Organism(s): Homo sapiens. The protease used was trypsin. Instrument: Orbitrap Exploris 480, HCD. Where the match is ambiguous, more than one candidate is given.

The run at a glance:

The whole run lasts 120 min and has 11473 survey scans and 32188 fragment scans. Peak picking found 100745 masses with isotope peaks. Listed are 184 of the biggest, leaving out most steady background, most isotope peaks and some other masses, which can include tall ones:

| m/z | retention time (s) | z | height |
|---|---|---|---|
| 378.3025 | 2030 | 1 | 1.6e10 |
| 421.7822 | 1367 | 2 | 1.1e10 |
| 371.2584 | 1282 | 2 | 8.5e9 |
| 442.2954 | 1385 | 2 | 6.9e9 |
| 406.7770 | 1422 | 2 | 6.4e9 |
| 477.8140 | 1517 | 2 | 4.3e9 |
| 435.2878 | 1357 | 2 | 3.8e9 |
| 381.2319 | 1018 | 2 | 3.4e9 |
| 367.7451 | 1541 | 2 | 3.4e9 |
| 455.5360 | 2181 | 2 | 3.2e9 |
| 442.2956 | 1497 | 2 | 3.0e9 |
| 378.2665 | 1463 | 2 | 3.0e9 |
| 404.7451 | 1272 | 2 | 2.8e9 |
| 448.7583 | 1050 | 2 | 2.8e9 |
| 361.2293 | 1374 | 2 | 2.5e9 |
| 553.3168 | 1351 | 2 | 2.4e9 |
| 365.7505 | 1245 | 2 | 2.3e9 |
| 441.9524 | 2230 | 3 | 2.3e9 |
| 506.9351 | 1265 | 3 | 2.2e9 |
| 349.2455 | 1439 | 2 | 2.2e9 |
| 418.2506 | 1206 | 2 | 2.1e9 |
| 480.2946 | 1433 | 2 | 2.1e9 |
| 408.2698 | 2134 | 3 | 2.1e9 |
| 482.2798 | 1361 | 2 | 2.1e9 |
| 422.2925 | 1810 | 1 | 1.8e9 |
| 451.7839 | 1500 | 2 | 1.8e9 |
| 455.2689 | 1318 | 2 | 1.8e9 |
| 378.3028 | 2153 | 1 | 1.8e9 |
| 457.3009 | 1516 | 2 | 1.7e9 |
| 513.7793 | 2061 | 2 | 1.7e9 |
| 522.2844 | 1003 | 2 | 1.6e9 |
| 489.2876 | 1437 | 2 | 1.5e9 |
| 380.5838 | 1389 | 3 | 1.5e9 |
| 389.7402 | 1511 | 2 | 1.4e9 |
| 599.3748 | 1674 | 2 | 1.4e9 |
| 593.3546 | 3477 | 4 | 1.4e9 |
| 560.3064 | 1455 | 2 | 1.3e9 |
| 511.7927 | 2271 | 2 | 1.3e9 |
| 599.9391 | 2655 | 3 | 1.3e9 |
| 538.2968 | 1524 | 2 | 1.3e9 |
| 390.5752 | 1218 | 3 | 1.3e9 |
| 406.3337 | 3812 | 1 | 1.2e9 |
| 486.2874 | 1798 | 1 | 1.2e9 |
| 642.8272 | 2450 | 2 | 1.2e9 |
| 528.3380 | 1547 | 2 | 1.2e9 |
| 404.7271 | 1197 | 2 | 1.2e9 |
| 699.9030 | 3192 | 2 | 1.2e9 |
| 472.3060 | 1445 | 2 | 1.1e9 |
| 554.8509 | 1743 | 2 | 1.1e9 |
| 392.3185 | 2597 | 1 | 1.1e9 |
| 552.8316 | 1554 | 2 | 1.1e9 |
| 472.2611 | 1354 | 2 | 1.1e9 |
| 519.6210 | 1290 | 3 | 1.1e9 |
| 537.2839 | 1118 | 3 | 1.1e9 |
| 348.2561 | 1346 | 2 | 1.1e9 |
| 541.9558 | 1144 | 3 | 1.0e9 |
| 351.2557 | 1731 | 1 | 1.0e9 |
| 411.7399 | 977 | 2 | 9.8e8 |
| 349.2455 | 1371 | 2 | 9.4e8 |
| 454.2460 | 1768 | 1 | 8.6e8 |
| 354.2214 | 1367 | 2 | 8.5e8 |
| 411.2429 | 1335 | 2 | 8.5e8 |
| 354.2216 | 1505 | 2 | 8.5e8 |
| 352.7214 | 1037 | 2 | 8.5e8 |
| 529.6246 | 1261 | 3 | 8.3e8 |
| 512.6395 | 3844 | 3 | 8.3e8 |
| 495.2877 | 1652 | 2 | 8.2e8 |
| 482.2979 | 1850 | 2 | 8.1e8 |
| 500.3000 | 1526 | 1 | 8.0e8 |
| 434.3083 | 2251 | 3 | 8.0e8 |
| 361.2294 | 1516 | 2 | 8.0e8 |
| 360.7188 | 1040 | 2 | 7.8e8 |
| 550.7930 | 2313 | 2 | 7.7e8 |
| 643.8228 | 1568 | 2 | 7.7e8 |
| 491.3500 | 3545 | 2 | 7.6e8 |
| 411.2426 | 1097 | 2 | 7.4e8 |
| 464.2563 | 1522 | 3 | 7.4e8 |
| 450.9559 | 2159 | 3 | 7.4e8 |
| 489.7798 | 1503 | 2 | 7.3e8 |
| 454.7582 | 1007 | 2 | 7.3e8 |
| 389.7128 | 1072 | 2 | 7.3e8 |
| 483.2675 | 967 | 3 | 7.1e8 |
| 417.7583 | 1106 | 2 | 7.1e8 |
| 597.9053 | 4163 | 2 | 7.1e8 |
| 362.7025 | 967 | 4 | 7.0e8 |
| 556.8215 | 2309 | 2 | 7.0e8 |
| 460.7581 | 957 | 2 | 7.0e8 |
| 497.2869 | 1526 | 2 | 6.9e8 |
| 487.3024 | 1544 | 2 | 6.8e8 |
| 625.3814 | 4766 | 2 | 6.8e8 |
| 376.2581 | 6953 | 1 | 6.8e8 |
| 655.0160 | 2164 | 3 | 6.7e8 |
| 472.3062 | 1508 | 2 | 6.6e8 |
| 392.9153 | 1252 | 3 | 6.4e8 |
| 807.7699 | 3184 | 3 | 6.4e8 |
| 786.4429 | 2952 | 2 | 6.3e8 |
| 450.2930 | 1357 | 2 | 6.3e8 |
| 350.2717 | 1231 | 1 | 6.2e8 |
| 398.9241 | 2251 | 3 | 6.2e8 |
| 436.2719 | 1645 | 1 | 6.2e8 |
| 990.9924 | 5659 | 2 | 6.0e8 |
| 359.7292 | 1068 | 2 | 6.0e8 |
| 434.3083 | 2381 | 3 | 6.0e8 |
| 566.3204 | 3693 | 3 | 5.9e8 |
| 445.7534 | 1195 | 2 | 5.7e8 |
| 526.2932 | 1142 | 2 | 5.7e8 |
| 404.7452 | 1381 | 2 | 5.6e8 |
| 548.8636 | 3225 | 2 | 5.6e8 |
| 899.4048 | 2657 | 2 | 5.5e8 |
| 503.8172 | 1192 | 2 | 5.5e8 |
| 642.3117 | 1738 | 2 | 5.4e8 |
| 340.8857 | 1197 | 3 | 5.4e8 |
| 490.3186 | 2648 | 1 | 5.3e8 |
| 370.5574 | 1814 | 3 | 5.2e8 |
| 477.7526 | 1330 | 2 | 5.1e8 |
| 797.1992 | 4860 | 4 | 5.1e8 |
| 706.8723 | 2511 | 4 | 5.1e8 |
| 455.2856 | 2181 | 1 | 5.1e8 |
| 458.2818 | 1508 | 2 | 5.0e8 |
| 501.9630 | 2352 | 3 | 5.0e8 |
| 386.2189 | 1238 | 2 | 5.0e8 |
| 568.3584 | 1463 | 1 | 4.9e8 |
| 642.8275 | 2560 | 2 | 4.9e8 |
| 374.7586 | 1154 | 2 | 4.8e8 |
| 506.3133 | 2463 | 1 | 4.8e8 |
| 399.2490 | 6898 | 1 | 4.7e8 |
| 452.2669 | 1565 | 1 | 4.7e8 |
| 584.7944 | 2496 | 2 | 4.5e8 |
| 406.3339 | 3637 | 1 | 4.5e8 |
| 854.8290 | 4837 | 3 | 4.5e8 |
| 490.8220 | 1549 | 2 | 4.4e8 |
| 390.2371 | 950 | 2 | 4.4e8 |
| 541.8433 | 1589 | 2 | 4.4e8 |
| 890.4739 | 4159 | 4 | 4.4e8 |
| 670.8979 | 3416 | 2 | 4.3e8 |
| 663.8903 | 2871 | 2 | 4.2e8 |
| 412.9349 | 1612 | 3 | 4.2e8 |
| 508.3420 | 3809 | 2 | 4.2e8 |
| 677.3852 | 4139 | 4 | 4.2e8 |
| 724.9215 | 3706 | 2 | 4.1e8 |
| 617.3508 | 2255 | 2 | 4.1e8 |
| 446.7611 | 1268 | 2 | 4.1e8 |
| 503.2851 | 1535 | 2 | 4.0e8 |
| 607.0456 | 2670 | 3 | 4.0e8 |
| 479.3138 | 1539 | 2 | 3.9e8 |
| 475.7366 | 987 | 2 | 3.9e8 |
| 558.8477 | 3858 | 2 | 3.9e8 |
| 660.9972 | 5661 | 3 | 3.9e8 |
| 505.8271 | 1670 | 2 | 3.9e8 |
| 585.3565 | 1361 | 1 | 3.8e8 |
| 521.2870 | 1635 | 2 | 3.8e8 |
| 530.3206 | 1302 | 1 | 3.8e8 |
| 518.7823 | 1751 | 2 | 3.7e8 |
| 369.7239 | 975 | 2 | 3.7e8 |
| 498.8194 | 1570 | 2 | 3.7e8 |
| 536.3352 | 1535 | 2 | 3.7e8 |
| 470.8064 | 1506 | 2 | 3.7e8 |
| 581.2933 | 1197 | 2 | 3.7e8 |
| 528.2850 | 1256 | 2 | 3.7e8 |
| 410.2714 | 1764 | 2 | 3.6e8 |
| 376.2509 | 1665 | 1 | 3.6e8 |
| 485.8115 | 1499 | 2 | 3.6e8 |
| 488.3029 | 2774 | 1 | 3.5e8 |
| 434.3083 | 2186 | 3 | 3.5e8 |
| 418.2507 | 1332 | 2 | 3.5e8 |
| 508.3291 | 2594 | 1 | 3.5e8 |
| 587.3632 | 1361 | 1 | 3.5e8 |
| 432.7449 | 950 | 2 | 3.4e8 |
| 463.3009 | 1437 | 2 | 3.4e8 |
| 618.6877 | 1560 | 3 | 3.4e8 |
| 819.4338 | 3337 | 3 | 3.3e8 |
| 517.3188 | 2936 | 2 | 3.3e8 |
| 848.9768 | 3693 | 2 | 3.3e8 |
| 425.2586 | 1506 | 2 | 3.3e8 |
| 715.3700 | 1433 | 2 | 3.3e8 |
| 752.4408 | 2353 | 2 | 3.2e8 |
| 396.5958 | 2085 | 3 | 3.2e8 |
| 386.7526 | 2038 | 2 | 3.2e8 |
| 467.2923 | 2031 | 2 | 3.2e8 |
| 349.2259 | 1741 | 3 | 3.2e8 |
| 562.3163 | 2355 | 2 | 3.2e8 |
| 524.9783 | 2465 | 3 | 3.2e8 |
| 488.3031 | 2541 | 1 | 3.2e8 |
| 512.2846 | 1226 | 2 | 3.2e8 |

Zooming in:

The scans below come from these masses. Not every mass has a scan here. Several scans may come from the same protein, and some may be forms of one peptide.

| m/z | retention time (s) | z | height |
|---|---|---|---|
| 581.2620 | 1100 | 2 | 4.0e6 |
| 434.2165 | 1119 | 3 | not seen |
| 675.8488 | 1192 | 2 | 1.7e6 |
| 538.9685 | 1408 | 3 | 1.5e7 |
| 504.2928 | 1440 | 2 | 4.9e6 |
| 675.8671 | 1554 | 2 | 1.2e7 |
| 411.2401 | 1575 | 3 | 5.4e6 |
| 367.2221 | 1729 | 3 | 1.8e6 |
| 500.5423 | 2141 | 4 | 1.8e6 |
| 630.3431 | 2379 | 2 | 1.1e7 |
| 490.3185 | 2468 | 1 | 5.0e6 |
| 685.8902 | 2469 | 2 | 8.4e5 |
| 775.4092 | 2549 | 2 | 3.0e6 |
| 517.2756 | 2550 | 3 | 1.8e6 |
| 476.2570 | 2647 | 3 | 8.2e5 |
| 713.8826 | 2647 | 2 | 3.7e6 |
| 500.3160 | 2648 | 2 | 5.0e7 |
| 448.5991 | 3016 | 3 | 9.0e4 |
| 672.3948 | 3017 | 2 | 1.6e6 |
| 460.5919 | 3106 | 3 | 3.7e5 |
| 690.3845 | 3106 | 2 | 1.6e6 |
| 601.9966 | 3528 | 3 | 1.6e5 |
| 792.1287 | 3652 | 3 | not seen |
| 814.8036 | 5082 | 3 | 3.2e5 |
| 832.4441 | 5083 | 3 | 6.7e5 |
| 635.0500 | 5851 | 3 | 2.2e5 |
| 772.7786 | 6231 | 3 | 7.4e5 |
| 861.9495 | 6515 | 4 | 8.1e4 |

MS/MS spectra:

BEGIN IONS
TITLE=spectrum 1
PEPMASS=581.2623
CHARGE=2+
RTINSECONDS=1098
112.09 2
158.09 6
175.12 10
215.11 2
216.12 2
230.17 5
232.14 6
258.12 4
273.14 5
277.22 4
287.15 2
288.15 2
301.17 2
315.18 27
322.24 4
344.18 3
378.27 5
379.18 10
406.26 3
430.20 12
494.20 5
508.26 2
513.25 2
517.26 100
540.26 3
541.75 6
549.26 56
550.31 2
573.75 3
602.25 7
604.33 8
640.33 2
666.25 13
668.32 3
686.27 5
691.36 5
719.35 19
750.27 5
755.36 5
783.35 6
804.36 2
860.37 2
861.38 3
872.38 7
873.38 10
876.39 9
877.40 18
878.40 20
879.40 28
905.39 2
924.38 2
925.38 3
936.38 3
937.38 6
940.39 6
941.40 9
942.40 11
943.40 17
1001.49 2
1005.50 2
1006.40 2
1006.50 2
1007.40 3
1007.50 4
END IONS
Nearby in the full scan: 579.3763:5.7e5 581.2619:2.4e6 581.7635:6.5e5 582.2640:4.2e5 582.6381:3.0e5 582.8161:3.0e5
Likeliest peptide: [TMTpro]-TM[Oxidation]DDM[Oxidation]GR - 90%
From: Amine oxidase [flavin-containing] B (MAOB, P27338)
Assignments: 112.09: imm. R-NH3, 158.09: y_1-NH3, 175.12: y_1, 215.11: y_2-NH3, 232.14: y_2, 315.18: y_3-CH4SO, 378.27: a_1, 379.18: y_3, 406.26: b_1, 430.20: y_4-CH4SO, 494.20: y_4, 549.26: precursor-CH4SO^2, 604.33: b_3-CH4SO, 640.33: a_3, 668.32: b_3, 719.35: b_4-CH4SO, 755.36: a_4, 783.35: b_4

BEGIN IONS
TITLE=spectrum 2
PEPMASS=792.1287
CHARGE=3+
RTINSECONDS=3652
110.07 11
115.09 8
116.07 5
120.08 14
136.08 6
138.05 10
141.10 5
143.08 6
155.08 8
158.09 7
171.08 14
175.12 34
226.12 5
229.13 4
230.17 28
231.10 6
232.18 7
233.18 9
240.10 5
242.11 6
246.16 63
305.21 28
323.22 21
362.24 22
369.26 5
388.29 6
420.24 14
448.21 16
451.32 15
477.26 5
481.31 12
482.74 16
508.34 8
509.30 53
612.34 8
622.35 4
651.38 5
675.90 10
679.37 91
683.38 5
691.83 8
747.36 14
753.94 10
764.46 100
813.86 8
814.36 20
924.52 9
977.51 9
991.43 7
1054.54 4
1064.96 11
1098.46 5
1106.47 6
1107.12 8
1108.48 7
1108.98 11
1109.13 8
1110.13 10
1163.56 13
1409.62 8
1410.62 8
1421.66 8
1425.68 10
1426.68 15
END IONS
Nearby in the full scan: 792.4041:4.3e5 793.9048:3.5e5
Likeliest peptide: [TMTpro]-K[TMTpro]INQEEVGLAAPAPTAR picked at isotope +1 - 99%
From: Myeloid cell nuclear differentiation antigen (MNDA, P41218)
Assignments: 158.09: y_1-NH3, 175.12: y_1, 229.13: y_2-NH3, 246.16: y_2, 305.21: cleaved tag, 369.26: b_1^2, 612.34: y_6, 675.90: b_6^2, 683.38: y_7, 753.94: b_8^2, 924.52: y_10

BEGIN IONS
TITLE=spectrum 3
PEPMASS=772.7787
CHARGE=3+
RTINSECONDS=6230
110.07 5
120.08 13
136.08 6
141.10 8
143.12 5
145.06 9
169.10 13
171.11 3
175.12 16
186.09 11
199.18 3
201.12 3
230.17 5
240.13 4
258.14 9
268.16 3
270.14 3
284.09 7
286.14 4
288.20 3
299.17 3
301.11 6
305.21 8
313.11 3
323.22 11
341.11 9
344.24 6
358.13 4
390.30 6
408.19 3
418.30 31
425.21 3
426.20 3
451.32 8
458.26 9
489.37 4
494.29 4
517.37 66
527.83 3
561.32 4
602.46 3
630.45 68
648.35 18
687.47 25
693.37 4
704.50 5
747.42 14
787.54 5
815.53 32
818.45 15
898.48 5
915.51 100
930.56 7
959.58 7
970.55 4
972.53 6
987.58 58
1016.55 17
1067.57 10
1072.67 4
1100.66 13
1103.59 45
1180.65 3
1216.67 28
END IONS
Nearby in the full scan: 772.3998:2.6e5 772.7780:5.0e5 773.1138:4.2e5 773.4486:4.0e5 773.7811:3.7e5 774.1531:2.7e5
Likeliest peptide: [TMTpro]-LVIGQN[Deamidated]GILSTPAVSC[Carbamidomethyl]IIR - 99%
From: Phosphoglucomutase-1 (PGM1, P36871)
Assignments: 141.10: int. PA-CO, 143.12: int. IG-CO, 169.10: int. PA, 171.11: int. IG, 175.12: y_1, 186.09: int. GQ, 201.12: int. LS, 240.13: int. AVS-H2O, 258.14: int. AVS, 268.16: int. PAV, 270.14: int. TPA, 286.14: int. N[Deamidated]GI, 288.20: y_2, 299.17: int. IGQ, 301.11: int. GQN[Deamidated], 305.21: cleaved tag, 358.13: int. GQN[Deamidated]G, 390.30: a_1, 418.30: b_1, 458.26: y_8^2, 489.37: a_2, 517.37: b_2, 561.32: y_4, 602.46: a_3, 630.45: b_3, 648.35: y_5, 687.47: b_4, 747.42: y_6, 787.54: a_5, 815.53: b_5, 818.45: y_7, 898.48: y_8-NH3, 915.51: y_8, 930.56: b_6, 959.58: a_7, 970.55: b_7-NH3, 987.58: b_7, 1016.55: y_9, 1072.67: a_8, 1100.66: b_8, 1103.59: y_10, 1216.67: y_11

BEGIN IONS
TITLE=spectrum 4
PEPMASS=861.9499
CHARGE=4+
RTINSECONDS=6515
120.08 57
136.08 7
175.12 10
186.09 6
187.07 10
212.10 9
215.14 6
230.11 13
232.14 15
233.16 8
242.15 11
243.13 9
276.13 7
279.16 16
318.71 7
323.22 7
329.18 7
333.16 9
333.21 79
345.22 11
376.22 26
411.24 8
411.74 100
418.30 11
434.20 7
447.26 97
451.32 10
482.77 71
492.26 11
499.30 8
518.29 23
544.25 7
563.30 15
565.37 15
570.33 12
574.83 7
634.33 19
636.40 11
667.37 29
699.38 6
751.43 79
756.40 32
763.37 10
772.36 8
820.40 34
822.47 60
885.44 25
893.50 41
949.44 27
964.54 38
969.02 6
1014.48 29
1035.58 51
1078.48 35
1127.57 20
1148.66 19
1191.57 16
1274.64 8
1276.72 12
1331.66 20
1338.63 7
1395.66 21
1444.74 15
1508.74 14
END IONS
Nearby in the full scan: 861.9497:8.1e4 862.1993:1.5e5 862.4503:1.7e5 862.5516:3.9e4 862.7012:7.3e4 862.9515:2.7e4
Likeliest peptide: [TMTpro]-LFADAAAALQGFQTQVLGFIEEGEAAM[Oxidation]LGR - 99%
From: E3 ubiquitin-protein ligase TRIM47 (TRIM47, Q96LD4)
Assignments: 120.08: imm. F, 175.12: y_1, 186.09: int. QG, 187.07: int. AD, 212.10: int. QT-H2O, 215.14: int. IE-CO, 230.11: int. QT, 232.14: y_2, 242.15: int. LQ, 243.13: int. IE, 276.13: int. FQ, 329.18: int. TQV, 333.16: int. QGF, 345.22: y_3, 418.30: b_1, 434.20: int. GFQT, 492.26: y_4, 499.30: y_5-CH4SO, 563.30: y_5, 565.37: b_2, 570.33: y_6-CH4SO, 634.33: y_6, 636.40: b_3, 699.38: y_7-CH4SO, 751.43: b_4, 756.40: y_8-CH4SO, 763.37: y_7, 820.40: y_8, 822.47: b_5, 885.44: y_9-CH4SO, 893.50: b_6, 949.44: y_9, 964.54: b_7, 1014.48: y_10-CH4SO, 1035.58: b_8, 1078.48: y_10, 1127.57: y_11-CH4SO, 1148.66: b_9, 1191.57: y_11, 1274.64: y_12-CH4SO, 1276.72: b_10, 1331.66: y_13-CH4SO, 1338.63: y_12, 1395.66: y_13, 1444.74: y_14-CH4SO, 1508.74: y_14

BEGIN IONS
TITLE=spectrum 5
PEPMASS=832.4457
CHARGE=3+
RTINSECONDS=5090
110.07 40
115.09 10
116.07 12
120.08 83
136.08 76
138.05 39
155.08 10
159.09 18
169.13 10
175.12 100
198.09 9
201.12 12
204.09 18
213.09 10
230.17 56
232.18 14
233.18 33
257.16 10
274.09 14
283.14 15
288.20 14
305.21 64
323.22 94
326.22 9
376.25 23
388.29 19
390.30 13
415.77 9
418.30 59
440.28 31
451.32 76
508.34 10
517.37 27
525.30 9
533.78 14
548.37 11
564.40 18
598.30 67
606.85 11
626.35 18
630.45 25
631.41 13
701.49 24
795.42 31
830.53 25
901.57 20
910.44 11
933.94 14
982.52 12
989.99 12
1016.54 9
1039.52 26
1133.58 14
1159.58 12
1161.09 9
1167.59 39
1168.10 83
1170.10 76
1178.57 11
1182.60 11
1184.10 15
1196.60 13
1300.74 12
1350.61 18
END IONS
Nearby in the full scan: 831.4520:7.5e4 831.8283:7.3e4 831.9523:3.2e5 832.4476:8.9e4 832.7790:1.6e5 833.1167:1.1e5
Likeliest peptide: [TMTpro]-LVLAEAQVGDERDYVC[Carbamidomethyl]VVR - 99%
From: Basal cell adhesion molecule (BCAM, P50895)
Assignments: 136.08: imm. Y, 175.12: y_1, 257.16: y_2-NH3, 305.21: cleaved tag, 390.30: a_1, 418.30: b_1, 517.37: b_2, 533.78: y_8^2, 598.30: y_9^2, 630.45: b_3, 701.49: b_4, 795.42: y_6, 830.53: b_5, 901.57: b_6, 910.44: y_7, 989.99: y_17^2, 1039.52: y_18^2, 1300.74: b_10, 1350.61: y_11-NH3

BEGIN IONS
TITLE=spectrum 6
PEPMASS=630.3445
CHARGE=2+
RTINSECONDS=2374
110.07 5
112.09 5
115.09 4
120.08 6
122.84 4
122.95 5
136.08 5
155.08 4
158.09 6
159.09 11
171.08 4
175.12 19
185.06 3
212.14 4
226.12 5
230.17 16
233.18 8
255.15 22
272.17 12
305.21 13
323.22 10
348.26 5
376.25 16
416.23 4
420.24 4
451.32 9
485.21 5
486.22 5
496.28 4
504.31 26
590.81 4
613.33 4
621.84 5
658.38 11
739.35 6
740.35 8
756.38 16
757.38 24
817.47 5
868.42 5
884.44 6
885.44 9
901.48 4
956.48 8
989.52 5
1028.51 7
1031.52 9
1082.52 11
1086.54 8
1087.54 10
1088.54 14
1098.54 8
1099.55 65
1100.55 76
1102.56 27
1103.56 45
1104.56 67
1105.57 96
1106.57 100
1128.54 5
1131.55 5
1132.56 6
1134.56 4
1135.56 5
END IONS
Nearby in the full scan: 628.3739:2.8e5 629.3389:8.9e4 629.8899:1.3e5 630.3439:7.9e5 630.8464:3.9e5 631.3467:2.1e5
Likeliest peptide: [TMTpro]-AQPGWGSPR - 99%
From: Latent-transforming growth factor beta-binding protein 2 (LTBP2, Q14767)
Assignments: 112.09: imm. R-NH3, 158.09: y_1-NH3, 159.09: imm. W, 175.12: y_1, 255.15: y_2-NH3, 272.17: y_2, 305.21: cleaved tag, 348.26: a_1, 376.25: b_1, 416.23: y_4, 504.31: b_2, 658.38: b_4, 739.35: y_7-NH3, 756.38: y_7, 884.44: y_8, 901.48: b_6

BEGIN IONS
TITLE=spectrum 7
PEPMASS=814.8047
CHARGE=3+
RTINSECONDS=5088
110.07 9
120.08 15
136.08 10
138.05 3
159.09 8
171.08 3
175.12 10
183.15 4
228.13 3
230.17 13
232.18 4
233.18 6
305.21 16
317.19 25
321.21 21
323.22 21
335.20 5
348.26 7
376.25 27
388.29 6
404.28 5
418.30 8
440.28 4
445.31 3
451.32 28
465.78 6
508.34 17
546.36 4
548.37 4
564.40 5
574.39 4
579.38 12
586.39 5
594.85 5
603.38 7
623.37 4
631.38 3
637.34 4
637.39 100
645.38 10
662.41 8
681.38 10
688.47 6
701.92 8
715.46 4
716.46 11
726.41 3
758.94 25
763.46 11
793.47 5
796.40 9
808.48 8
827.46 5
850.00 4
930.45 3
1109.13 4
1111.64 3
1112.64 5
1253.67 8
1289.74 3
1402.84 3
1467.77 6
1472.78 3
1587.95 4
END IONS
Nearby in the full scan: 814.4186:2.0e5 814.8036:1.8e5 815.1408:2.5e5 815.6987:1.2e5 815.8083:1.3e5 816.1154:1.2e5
Likeliest peptide: [TMTpro]-FRPLQLETINVTM[Oxidation]AGK[TMTpro] - 99%
From: ATP-dependent DNA helicase Q1 (RECQL, P46063)
Assignments: 120.08: imm. F, 305.21: cleaved tag, 451.32: y_1, 508.34: y_2, 579.38: y_3, 594.85: b_7^2, 645.38: b_8^2, 662.41: y_4-CH4SO, 701.92: b_9^2, 726.41: y_4, 758.94: b_10^2, 763.46: y_5-CH4SO, 793.47: precursor-CH4SO^3, 808.48: b_11^2, 827.46: y_5, 850.00: b_12-H2O^2, 1289.74: b_8, 1402.84: b_9

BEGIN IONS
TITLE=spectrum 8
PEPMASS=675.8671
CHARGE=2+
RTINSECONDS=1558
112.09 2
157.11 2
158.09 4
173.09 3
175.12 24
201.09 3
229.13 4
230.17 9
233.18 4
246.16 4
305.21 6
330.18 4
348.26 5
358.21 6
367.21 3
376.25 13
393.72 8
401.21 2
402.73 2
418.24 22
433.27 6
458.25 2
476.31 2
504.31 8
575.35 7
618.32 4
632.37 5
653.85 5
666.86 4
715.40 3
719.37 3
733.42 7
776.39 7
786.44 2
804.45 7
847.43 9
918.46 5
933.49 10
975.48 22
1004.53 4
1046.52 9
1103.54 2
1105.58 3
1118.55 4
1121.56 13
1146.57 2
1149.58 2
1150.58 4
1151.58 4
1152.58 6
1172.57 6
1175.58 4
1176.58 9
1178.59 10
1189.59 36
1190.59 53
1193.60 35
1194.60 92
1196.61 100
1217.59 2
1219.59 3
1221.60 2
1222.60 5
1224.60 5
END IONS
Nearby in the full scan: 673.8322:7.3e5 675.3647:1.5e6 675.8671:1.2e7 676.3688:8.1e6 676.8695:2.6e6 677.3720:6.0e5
Likeliest peptide: [TMTpro]-AGAAGTAEATAR - 99%
From: Basal cell adhesion molecule (BCAM, P50895)
Assignments: 112.09: imm. R-NH3, 157.11: y_1-H2O, 158.09: y_1-NH3, 175.12: y_1, 229.13: y_2-NH3, 246.16: y_2, 305.21: cleaved tag, 330.18: y_3-NH3, 348.26: a_1, 376.25: b_1, 401.21: y_4-NH3, 418.24: y_4, 433.27: b_2, 476.31: a_3, 504.31: b_3, 575.35: b_4, 618.32: y_6, 632.37: b_5, 666.86: precursor-H2O^2, 715.40: b_6-H2O, 719.37: y_7, 733.42: b_6, 776.39: y_8, 786.44: b_7-H2O, 804.45: b_7, 847.43: y_9, 918.46: y_10, 933.49: b_8, 975.48: y_11, 1004.53: b_9, 1105.58: b_10

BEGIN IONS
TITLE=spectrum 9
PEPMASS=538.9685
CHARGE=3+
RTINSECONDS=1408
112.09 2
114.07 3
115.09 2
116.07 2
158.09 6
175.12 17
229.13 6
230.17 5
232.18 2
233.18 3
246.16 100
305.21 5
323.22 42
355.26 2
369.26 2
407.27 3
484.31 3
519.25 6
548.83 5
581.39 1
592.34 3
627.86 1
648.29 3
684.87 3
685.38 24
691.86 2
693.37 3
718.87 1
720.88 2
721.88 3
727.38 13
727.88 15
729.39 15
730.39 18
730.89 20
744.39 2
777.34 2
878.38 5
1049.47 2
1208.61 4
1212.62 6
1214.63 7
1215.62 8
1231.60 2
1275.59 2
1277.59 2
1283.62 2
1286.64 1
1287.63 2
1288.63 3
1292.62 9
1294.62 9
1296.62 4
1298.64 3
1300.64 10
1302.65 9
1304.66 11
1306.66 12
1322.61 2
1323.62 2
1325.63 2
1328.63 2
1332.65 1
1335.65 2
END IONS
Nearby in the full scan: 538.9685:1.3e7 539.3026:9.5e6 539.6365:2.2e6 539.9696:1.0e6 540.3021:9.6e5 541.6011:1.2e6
Likeliest peptide: [TMTpro]-K[TMTpro]TEESADAR - 99%
From: Laminin subunit beta-1 (LAMB1, P07942)
Assignments: 112.09: imm. R-NH3, 158.09: y_1-NH3, 175.12: y_1, 229.13: y_2-NH3, 246.16: y_2, 305.21: cleaved tag, 369.26: b_1^2, 484.31: b_3^2, 519.25: y_5, 548.83: b_4^2, 592.34: b_5^2, 627.86: b_6^2, 648.29: y_6, 685.38: b_7^2, 777.34: y_7, 878.38: y_8

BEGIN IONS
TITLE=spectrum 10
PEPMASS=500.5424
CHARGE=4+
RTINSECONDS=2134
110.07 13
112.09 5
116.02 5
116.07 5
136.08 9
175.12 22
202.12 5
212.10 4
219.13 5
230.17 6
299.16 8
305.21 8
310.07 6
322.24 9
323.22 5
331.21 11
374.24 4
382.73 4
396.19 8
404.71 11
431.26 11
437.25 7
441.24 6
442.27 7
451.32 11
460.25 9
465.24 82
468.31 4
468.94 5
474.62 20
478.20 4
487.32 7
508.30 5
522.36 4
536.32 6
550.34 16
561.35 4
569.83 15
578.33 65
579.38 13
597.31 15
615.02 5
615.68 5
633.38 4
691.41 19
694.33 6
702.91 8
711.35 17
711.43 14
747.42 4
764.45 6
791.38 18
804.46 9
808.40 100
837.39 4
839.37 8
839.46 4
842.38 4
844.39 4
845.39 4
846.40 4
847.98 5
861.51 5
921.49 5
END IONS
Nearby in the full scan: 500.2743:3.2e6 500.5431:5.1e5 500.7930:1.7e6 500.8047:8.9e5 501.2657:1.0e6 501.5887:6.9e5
Likeliest peptide: [TMTpro]-SGEPPRPLPPAAPRPR - 90%
From: Latent-transforming growth factor beta-binding protein 2 (LTBP2, Q14767)
Assignments: 112.09: imm. R-NH3, 175.12: y_1, 305.21: cleaved tag, 382.73: y_7^2, 431.26: y_8^2, 442.27: y_12^3, 474.62: y_13^3, 508.30: y_4-NH3, 536.32: y_10^2, 569.83: b_8^2, 702.91: y_13-NH3^2, 711.43: y_13^2, 747.42: y_7-NH3, 764.45: y_7, 804.46: y_15^2, 861.51: y_8

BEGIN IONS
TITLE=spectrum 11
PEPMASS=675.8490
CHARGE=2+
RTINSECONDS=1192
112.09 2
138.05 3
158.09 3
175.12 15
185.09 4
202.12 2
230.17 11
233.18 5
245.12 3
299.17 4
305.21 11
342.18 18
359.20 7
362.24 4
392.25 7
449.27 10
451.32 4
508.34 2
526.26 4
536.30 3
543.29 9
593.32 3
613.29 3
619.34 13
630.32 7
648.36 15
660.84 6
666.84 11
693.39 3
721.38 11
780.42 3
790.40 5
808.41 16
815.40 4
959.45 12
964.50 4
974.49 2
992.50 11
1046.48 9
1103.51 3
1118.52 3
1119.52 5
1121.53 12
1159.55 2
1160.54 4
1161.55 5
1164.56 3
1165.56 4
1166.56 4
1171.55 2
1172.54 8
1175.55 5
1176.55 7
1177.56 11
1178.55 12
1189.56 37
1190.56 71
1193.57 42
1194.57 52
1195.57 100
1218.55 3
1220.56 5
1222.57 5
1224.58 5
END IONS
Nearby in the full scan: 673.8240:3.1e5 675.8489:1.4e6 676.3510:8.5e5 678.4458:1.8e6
Likeliest peptide: [TMTpro]-SGSGQSPSPSR - 99%
From: Hornerin (HRNR, Q86YZ3), a common contaminant
Assignments: 112.09: imm. R-NH3, 158.09: y_1-NH3, 175.12: y_1, 245.12: y_2-NH3, 305.21: cleaved tag, 342.18: y_3-NH3, 359.20: y_3, 392.25: b_1, 449.27: b_2, 526.26: y_5-NH3, 536.30: b_3, 543.29: y_5, 593.32: b_4, 613.29: y_6-NH3, 630.32: y_6, 666.84: precursor-H2O^2, 693.39: a_5, 721.38: b_5, 780.42: a_6, 790.40: b_6-H2O, 808.41: b_6, 815.40: y_8, 959.45: y_10, 964.50: a_8, 974.49: b_8-H2O, 992.50: b_8, 1159.55: b_10-NH3

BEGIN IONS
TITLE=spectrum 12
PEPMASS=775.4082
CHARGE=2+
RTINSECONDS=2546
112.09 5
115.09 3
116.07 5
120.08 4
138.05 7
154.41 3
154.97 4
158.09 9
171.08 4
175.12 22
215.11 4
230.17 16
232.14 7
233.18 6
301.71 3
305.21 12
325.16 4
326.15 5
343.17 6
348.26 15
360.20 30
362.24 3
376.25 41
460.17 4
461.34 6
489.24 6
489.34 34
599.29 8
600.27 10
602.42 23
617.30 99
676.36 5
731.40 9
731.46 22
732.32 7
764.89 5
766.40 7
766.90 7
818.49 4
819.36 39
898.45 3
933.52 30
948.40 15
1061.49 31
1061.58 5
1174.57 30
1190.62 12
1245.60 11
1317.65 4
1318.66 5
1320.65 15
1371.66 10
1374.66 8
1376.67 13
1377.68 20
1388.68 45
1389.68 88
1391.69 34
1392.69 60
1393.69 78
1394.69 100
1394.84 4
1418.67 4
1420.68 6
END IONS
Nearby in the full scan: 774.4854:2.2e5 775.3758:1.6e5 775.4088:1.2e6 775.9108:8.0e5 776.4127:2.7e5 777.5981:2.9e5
Likeliest peptide: [TMTpro]-AIIESDQEQGR - 99%
From: Secernin-1 (SCRN1, Q12765)
Assignments: 112.09: imm. R-NH3, 158.09: y_1-NH3, 175.12: y_1, 215.11: y_2-NH3, 232.14: y_2, 305.21: cleaved tag, 343.17: y_3-NH3, 348.26: a_1, 360.20: y_3, 376.25: b_1, 460.17: int. ESDQ, 461.34: a_2, 489.24: y_4, 489.34: b_2, 599.29: y_5-H2O, 600.27: y_5-NH3, 602.42: b_3, 617.30: y_5, 731.46: b_4, 732.32: y_6, 766.40: precursor-H2O^2, 766.90: precursor-NH3^2, 818.49: b_5, 819.36: y_7, 933.52: b_6, 948.40: y_8, 1061.49: y_9, 1061.58: b_7, 1174.57: y_10, 1190.62: b_8

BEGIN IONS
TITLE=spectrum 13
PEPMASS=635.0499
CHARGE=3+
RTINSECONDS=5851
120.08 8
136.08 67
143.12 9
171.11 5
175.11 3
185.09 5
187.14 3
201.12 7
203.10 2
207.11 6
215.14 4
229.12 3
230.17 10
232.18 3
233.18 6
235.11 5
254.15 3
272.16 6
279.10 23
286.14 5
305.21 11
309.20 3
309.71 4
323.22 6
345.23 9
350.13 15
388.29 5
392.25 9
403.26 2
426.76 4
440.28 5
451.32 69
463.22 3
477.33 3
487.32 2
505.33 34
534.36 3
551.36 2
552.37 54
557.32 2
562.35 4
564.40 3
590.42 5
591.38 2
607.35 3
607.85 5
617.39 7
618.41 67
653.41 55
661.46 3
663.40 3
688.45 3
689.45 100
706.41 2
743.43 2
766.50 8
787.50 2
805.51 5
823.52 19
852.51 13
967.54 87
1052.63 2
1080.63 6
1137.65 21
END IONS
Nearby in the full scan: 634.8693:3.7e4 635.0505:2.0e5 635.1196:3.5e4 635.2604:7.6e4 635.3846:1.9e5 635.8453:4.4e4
Likeliest peptide: [TMTpro]-SLLAYDLGLTTK[TMTpro] - 99%
From: Myeloid cell nuclear differentiation antigen (MNDA, P41218)
Assignments: 136.08: imm. Y, 143.12: int. LG-CO, 171.11: int. LG, 175.11: int. TT-CO, 185.09: int. TT-H2O, 187.14: int. LT-CO, 201.12: int. DL-CO, 203.10: int. TT, 207.11: int. AY-CO, 215.14: int. LT, 229.12: int. DL, 235.11: int. AY, 254.15: int. GLT-H2O, 272.16: int. GLT, 279.10: int. YD, 286.14: int. DLG, 305.21: cleaved tag, 350.13: int. AYD, 392.25: b_1, 403.26: y_5-H2O^2, 451.32: y_1, 463.22: int. LAYD, 477.33: a_2, 487.32: b_2-H2O, 505.33: b_2, 534.36: y_2-H2O, 552.37: y_2, 590.42: a_3, 607.85: y_8^2, 618.41: b_3, 653.41: y_3, 661.46: a_4, 689.45: b_4, 766.50: y_4, 805.51: y_5-H2O, 823.52: y_5, 852.51: b_5, 967.54: b_6, 1052.63: a_7, 1080.63: b_7, 1137.65: b_8

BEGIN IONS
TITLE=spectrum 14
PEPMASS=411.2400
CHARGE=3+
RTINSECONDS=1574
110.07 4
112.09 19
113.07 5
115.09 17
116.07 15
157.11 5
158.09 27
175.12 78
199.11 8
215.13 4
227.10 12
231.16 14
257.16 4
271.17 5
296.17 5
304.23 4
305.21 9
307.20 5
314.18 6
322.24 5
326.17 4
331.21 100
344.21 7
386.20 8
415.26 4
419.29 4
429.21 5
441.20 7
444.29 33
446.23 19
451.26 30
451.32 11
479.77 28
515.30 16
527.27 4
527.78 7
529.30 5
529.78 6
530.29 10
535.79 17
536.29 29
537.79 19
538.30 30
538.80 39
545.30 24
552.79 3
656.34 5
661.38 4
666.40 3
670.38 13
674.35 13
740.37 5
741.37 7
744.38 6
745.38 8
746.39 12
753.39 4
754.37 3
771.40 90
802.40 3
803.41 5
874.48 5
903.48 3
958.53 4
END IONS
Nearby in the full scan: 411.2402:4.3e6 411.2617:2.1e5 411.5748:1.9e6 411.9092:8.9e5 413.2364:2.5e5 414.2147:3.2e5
Likeliest peptide: [TMTpro]-RPEVDGVR - 99%
From: Putative hydrolase DDAH2 (DDAH2, O95865)
Assignments: 112.09: imm. R-NH3, 157.11: y_1-H2O, 158.09: y_1-NH3, 175.12: y_1, 199.11: int. PE-CO, 227.10: int. PE, 231.16: b_1^2, 257.16: y_2-NH3, 271.17: b_2-NH3^2, 305.21: cleaved tag, 314.18: y_3-NH3, 326.17: int. PEV, 331.21: y_3, 344.21: b_3^2, 386.20: y_7^2, 429.21: y_4-NH3, 441.20: int. PEVD, 446.23: y_4, 451.26: b_5^2, 479.77: b_6^2, 529.30: b_7^2, 545.30: y_5, 656.34: y_6-H2O, 670.38: b_3-NH3, 674.35: y_6, 753.39: y_7-H2O, 754.37: y_7-NH3, 771.40: y_7, 958.53: b_6

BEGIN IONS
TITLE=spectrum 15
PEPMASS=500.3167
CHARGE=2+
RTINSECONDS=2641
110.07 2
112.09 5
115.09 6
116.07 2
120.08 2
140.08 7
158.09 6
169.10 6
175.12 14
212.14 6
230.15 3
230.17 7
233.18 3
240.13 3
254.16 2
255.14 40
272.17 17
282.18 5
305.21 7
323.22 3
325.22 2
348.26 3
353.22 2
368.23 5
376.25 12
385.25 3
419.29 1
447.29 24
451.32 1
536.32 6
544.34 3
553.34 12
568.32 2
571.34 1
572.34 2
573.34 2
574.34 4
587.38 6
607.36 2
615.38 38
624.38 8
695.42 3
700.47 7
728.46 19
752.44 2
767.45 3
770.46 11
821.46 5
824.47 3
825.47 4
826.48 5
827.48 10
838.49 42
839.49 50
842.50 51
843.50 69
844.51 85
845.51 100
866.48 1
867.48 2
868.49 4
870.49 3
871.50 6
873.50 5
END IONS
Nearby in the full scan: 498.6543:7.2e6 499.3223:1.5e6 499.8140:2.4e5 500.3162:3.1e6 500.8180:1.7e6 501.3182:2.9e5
Likeliest peptide: [TMTpro]-AAPALPR - 99%
From: Latent-transforming growth factor beta-binding protein 2 (LTBP2, Q14767)
Assignments: 112.09: imm. R-NH3, 158.09: y_1-NH3, 175.12: y_1, 240.13: int. APA, 254.16: y_2-H2O, 255.14: y_2-NH3, 272.17: y_2, 282.18: int. PAL, 305.21: cleaved tag, 348.26: a_1, 353.22: int. APAL, 368.23: y_3-NH3, 376.25: b_1, 385.25: y_3, 419.29: a_2, 447.29: b_2, 536.32: y_5-NH3, 544.34: b_3, 553.34: y_5, 587.38: a_4, 607.36: y_6-NH3, 615.38: b_4, 624.38: y_6, 700.47: a_5, 728.46: b_5

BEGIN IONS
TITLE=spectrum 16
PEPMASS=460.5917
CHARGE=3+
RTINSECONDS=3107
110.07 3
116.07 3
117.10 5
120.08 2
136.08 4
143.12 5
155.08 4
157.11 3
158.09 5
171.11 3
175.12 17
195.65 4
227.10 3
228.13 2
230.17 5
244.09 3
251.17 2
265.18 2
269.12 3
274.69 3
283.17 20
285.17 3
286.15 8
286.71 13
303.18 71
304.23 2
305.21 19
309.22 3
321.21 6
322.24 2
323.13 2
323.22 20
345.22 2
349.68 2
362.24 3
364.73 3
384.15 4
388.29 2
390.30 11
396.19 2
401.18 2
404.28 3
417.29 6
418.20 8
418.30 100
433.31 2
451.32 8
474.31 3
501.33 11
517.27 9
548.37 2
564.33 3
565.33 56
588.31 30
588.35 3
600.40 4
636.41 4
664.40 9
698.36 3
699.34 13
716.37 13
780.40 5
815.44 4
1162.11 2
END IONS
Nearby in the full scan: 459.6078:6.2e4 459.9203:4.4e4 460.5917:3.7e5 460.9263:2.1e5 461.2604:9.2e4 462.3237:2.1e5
Likeliest peptide: [TMTpro]-LM[Oxidation]VQAVN[Deamidated]QR - 99%
From: Palladin (PALLD, Q8WX93)
Assignments: 143.12: int. AV-CO, 157.11: y_1-H2O, 158.09: y_1-NH3, 171.11: int. AV, 175.12: y_1, 228.13: int. VQ, 244.09: int. N[Deamidated]Q, 285.17: y_2-H2O, 286.15: y_2-NH3, 303.18: y_2, 305.21: cleaved tag, 390.30: a_1, 401.18: y_3-NH3, 418.20: y_3, 418.30: b_1, 501.33: b_2-CH4SO, 517.27: y_4, 565.33: b_2, 588.31: y_5, 600.40: b_3-CH4SO, 636.41: a_3, 664.40: b_3, 699.34: y_6-NH3, 716.37: y_6, 815.44: y_7

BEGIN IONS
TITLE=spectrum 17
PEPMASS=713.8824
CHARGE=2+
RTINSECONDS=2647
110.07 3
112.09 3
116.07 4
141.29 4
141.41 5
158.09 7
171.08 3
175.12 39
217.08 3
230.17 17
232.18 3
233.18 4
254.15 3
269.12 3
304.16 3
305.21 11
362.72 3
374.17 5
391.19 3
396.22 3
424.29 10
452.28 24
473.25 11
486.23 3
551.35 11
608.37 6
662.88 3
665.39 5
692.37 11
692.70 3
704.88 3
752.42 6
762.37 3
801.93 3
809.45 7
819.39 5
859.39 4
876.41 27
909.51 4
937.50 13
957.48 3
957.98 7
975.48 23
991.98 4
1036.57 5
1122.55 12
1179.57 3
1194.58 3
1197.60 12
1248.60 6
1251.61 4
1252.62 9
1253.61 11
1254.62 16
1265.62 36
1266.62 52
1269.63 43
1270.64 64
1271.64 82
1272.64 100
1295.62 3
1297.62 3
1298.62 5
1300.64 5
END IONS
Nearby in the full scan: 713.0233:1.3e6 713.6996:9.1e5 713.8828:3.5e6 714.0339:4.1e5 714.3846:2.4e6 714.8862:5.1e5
Likeliest peptide: [TMTpro]-FVGGSGQVSER - 99%
From: Amine oxidase [flavin-containing] B (MAOB, P27338) (or a close relative)
Assignments: 112.09: imm. R-NH3, 158.09: y_1-NH3, 175.12: y_1, 304.16: y_2, 305.21: cleaved tag, 374.17: y_3-NH3, 391.19: y_3, 424.29: a_1, 452.28: b_1, 551.35: b_2, 608.37: b_3, 665.39: b_4, 704.88: precursor-H2O^2, 752.42: b_5, 762.37: y_7, 809.45: b_6, 819.39: y_8, 859.39: y_9-NH3, 876.41: y_9, 909.51: a_7, 937.50: b_7, 957.48: y_10-H2O, 975.48: y_10, 1036.57: b_8

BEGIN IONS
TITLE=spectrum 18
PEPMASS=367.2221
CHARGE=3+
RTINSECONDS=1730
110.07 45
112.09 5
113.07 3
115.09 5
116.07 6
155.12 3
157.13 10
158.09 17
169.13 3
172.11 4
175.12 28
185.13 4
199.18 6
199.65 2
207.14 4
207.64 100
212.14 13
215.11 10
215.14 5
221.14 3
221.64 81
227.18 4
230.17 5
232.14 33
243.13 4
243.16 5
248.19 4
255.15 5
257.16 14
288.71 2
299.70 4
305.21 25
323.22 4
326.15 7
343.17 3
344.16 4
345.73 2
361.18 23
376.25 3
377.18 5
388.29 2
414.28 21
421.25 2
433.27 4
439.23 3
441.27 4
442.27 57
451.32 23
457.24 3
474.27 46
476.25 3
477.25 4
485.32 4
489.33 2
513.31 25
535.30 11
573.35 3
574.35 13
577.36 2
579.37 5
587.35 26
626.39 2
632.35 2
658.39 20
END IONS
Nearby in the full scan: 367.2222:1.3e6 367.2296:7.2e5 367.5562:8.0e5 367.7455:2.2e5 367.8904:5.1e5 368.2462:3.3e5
Likeliest peptide: [TMTpro]-HALLEGR - 99%
From: Alpha-2-macroglobulin receptor-associated protein (LRPAP1, P30533)
Assignments: 110.07: imm. H, 112.09: imm. R-NH3, 157.13: int. AL-CO, 158.09: y_1-NH3, 175.12: y_1, 185.13: int. AL, 199.18: int. LL-CO, 215.11: y_2-NH3, 215.14: int. LE-CO, 221.64: b_1^2, 227.18: int. LL, 232.14: y_2, 243.13: int. LE, 257.16: b_2^2, 305.21: cleaved tag, 343.17: y_3-H2O, 344.16: y_3-NH3, 361.18: y_3, 414.28: a_1, 442.27: b_1, 457.24: y_4-NH3, 474.27: y_4, 485.32: a_2, 513.31: b_2, 587.35: y_5, 626.39: b_3, 658.39: y_6

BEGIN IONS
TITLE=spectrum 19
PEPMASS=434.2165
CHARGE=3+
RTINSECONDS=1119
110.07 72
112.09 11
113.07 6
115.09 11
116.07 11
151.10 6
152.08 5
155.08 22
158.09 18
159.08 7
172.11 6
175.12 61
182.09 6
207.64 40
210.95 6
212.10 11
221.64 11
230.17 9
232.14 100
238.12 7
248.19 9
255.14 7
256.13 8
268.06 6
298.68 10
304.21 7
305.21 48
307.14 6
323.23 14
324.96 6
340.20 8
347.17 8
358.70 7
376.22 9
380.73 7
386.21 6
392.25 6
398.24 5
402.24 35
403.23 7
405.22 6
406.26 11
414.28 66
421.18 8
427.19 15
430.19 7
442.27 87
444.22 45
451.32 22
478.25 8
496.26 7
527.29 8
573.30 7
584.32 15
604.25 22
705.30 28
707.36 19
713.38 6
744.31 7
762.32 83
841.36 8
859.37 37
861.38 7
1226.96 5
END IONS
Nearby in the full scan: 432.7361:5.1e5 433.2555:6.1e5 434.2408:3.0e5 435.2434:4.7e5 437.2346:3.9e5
Likeliest peptide: [TMTpro]-HPGTC[Carbamidomethyl]PDGR - 99%
From: Latent-transforming growth factor beta-binding protein 2 (LTBP2, Q14767)
Assignments: 110.07: imm. H, 112.09: imm. R-NH3, 155.08: int. PG, 158.09: y_1-NH3, 159.08: int. GT, 175.12: y_1, 221.64: b_1^2, 232.14: y_2, 238.12: int. PGT-H2O, 256.13: int. PGT, 298.68: b_3^2, 305.21: cleaved tag, 340.20: b_4-H2O^2, 347.17: y_3, 414.28: a_1, 421.18: y_8-H2O^2, 427.19: y_4-NH3, 430.19: y_8^2, 442.27: b_1, 444.22: y_4, 604.25: y_5, 705.30: y_6, 744.31: y_7-H2O, 762.32: y_7, 841.36: y_8-H2O, 859.37: y_8

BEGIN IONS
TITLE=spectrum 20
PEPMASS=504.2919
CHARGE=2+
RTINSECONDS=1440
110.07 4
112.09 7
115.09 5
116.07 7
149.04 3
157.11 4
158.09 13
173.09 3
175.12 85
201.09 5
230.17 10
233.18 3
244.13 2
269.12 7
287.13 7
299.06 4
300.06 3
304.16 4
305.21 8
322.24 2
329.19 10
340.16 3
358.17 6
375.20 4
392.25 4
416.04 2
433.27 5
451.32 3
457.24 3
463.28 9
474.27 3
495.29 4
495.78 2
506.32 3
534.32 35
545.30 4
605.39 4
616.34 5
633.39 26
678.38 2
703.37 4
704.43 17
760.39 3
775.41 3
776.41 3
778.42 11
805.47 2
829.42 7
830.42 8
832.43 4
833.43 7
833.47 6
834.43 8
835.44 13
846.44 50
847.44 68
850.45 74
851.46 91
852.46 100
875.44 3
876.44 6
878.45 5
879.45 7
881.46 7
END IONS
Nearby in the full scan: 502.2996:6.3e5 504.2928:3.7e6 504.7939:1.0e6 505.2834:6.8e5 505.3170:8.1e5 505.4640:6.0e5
Likeliest peptide: [TMTpro]-SAAVAER - 99%
From: E3 ubiquitin-protein ligase TRIM47 (TRIM47, Q96LD4) (or a close relative)
Assignments: 112.09: imm. R-NH3, 157.11: y_1-H2O, 158.09: y_1-NH3, 175.12: y_1, 287.13: y_2-NH3, 304.16: y_2, 305.21: cleaved tag, 358.17: y_3-NH3, 375.20: y_3, 392.25: b_1, 457.24: y_4-NH3, 463.28: b_2, 474.27: y_4, 495.29: precursor-H2O^2, 495.78: precursor-NH3^2, 506.32: a_3, 534.32: b_3, 545.30: y_5, 605.39: a_4, 616.34: y_6, 633.39: b_4, 704.43: b_5, 805.47: a_6, 833.47: b_6

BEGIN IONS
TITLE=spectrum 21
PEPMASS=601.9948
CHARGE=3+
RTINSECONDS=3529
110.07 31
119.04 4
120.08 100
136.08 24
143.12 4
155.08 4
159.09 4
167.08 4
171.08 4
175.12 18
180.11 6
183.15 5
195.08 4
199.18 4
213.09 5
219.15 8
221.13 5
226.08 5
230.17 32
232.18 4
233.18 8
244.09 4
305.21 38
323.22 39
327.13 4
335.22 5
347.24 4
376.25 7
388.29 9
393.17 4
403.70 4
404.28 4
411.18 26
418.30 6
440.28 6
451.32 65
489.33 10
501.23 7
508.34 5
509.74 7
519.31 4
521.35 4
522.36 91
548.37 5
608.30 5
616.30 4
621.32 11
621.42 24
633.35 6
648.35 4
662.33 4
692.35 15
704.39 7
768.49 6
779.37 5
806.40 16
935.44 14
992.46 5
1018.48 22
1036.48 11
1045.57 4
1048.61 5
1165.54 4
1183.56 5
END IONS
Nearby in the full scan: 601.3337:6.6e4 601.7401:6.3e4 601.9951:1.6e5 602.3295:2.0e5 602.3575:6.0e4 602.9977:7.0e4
Likeliest peptide: C[Carbamidomethyl]LHPLANETFVAK[TMTpro] - 99%
From: Isoform 4 of Four and a half LIM domains protein 1 (FHL1, Q13642-4) (or a close relative)
Assignments: 110.07: imm. H, 120.08: imm. F, 226.08: int. NE-H2O, 244.09: int. NE, 305.21: cleaved tag, 393.17: b_3-H2O, 403.70: b_7^2, 411.18: b_3, 451.32: y_1, 509.74: b_9-H2O^2, 522.36: y_2, 621.32: b_5, 621.42: y_3, 692.35: b_6, 768.49: y_4, 806.40: b_7, 935.44: b_8, 1018.48: b_9-H2O, 1036.48: b_9, 1165.54: b_10-H2O, 1183.56: b_10

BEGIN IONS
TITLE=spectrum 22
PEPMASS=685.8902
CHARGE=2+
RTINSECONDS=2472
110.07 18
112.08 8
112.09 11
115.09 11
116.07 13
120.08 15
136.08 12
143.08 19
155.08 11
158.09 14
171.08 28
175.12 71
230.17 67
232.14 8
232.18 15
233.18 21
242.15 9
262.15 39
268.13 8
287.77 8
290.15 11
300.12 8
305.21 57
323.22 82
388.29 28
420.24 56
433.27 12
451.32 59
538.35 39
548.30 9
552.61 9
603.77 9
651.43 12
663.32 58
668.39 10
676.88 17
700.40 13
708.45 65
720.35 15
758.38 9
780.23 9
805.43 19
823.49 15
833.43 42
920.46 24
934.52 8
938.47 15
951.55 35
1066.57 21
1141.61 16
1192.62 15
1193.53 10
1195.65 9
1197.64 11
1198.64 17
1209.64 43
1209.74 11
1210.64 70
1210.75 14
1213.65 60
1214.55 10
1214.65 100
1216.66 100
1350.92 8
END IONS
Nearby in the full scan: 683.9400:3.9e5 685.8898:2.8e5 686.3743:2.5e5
Likeliest peptide: [TMTpro]-DQN[Deamidated]GLSK[TMTpro] - 99%
From: Heterogeneous nuclear ribonucleoprotein A0 (HNRNPA0, Q13151)
Assignments: 305.21: cleaved tag, 420.24: b_1, 451.32: y_1, 538.35: y_2, 548.30: b_2, 651.43: y_3, 663.32: b_3, 676.88: precursor-H2O^2, 708.45: y_4, 720.35: b_4, 805.43: a_5, 823.49: y_5, 833.43: b_5, 920.46: b_6, 934.52: y_6-NH3, 951.55: y_6

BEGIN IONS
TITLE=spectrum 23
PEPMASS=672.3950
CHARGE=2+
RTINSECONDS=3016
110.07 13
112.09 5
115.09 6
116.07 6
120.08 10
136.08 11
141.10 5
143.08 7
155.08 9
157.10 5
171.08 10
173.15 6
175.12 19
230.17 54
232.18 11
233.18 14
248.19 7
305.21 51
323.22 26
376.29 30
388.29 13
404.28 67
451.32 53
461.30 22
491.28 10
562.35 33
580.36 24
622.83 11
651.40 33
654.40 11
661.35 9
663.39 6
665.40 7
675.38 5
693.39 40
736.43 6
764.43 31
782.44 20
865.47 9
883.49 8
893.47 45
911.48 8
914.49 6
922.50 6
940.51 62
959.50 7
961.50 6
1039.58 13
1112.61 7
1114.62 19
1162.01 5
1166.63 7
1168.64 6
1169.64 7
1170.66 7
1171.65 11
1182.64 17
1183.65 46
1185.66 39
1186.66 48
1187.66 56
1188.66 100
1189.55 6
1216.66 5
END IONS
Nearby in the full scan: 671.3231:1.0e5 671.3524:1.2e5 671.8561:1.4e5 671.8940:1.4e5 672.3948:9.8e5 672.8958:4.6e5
Likeliest peptide: [TMTpro]-VGTMAEK[TMTpro] - 99%
From: Isoform 4 of Four and a half LIM domains protein 1 (FHL1, Q13642-4) (or a close relative)
Assignments: 305.21: cleaved tag, 376.29: a_1, 404.28: b_1, 451.32: y_1, 461.30: b_2, 562.35: b_3, 580.36: y_2, 651.40: y_3, 663.39: precursor-H2O^2, 665.40: a_4, 675.38: b_4-H2O, 693.39: b_4, 736.43: a_5, 764.43: b_5, 782.44: y_4, 865.47: y_5-H2O, 883.49: y_5, 893.47: b_6, 922.50: y_6-H2O, 940.51: y_6

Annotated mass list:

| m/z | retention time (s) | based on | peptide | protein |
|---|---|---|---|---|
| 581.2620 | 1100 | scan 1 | [TMTpro]-TM[Oxidation]DDM[Oxidation]GR | MAOB |
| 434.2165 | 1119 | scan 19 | [TMTpro]-HPGTC[Carbamidomethyl]PDGR | LTBP2 |
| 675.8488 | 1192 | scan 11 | [TMTpro]-SGSGQSPSPSR | HRNR, a contaminant |
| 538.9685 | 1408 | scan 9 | [TMTpro]-K[TMTpro]TEESADAR | LAMB1 |
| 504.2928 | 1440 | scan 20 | [TMTpro]-SAAVAER | TRIM47 (or a close relative) |
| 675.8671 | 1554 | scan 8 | [TMTpro]-AGAAGTAEATAR | BCAM |
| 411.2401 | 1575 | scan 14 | [TMTpro]-RPEVDGVR | DDAH2 |
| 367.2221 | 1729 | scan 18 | [TMTpro]-HALLEGR | LRPAP1 |
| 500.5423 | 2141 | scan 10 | [TMTpro]-SGEPPRPLPPAAPRPR | LTBP2 |
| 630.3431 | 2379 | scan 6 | [TMTpro]-AQPGWGSPR | LTBP2 |
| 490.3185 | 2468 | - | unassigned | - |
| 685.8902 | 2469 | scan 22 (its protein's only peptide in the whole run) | [TMTpro]-DQN[Deamidated]GLSK[TMTpro] | HNRNPA0 (rests on one peptide) |
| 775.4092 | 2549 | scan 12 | [TMTpro]-AIIESDQEQGR | SCRN1 |
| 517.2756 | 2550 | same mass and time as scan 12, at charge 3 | [TMTpro]-AIIESDQEQGR | SCRN1 |
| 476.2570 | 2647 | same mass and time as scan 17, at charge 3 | [TMTpro]-FVGGSGQVSER | MAOB (or a close relative) |
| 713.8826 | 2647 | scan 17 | [TMTpro]-FVGGSGQVSER | MAOB (or a close relative) |
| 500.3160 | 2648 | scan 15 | [TMTpro]-AAPALPR | LTBP2 |
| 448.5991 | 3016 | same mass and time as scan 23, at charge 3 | [TMTpro]-VGTMAEK[TMTpro] | FHL1 (or a close relative) |
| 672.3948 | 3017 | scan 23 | [TMTpro]-VGTMAEK[TMTpro] | FHL1 (or a close relative) |
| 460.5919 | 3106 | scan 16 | [TMTpro]-LM[Oxidation]VQAVN[Deamidated]QR | PALLD |
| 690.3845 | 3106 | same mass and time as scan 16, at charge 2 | [TMTpro]-LM[Oxidation]VQAVN[Deamidated]QR | PALLD |
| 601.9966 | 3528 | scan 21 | C[Carbamidomethyl]LHPLANETFVAK[TMTpro] | FHL1 (or a close relative) |
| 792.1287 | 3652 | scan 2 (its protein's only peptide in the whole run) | [TMTpro]-K[TMTpro]INQEEVGLAAPAPTAR picked at isotope +1 | MNDA (rests on one peptide) |
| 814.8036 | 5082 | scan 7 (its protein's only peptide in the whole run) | [TMTpro]-FRPLQLETINVTM[Oxidation]AGK[TMTpro] | RECQL (rests on one peptide) |
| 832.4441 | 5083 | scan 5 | [TMTpro]-LVLAEAQVGDERDYVC[Carbamidomethyl]VVR | BCAM |
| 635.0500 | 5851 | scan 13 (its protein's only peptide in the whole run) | [TMTpro]-SLLAYDLGLTTK[TMTpro] | MNDA (rests on one peptide) |
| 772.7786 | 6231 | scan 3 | [TMTpro]-LVIGQN[Deamidated]GILSTPAVSC[Carbamidomethyl]IIR | PGM1 |
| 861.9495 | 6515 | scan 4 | [TMTpro]-LFADAAAALQGFQTQVLGFIEEGEAAM[Oxidation]LGR | TRIM47 |

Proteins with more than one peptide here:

- Scans 1 and 17: 2 peptides of Amine oxidase [flavin-containing] B (MAOB, P27338). These scans cover residues 121-127 and 210-220 of its 520 residues. 1 of the peptides could also come from a close relative.
- Scans 2 and 13: 2 peptides of Myeloid cell nuclear differentiation antigen (MNDA, P41218). These scans cover residues 27-38 and 103-119 of its 407 residues.
- Scans 4 and 20: 2 peptides of E3 ubiquitin-protein ligase TRIM47 (TRIM47, Q96LD4). These scans cover residues 258-264 and 270-299 of its 638 residues. 1 of the peptides could also come from a close relative.
- Scans 5 and 8: 2 peptides of Basal cell adhesion molecule (BCAM, P50895). These scans cover residues 110-140 of its 628 residues.
- Scans 6, 10, 15 and 19: 4 peptides of Latent-transforming growth factor beta-binding protein 2 (LTBP2, Q14767). These scans cover residues 88-96, 138-144, 533-548 and 976-984 of its 1821 residues.
- Scans 21 and 23: 2 peptides of Isoform 4 of Four and a half LIM domains protein 1 (FHL1, Q13642-4). These scans cover residues 27-33 and 100-112 of its 309 residues. Each could also come from a close relative.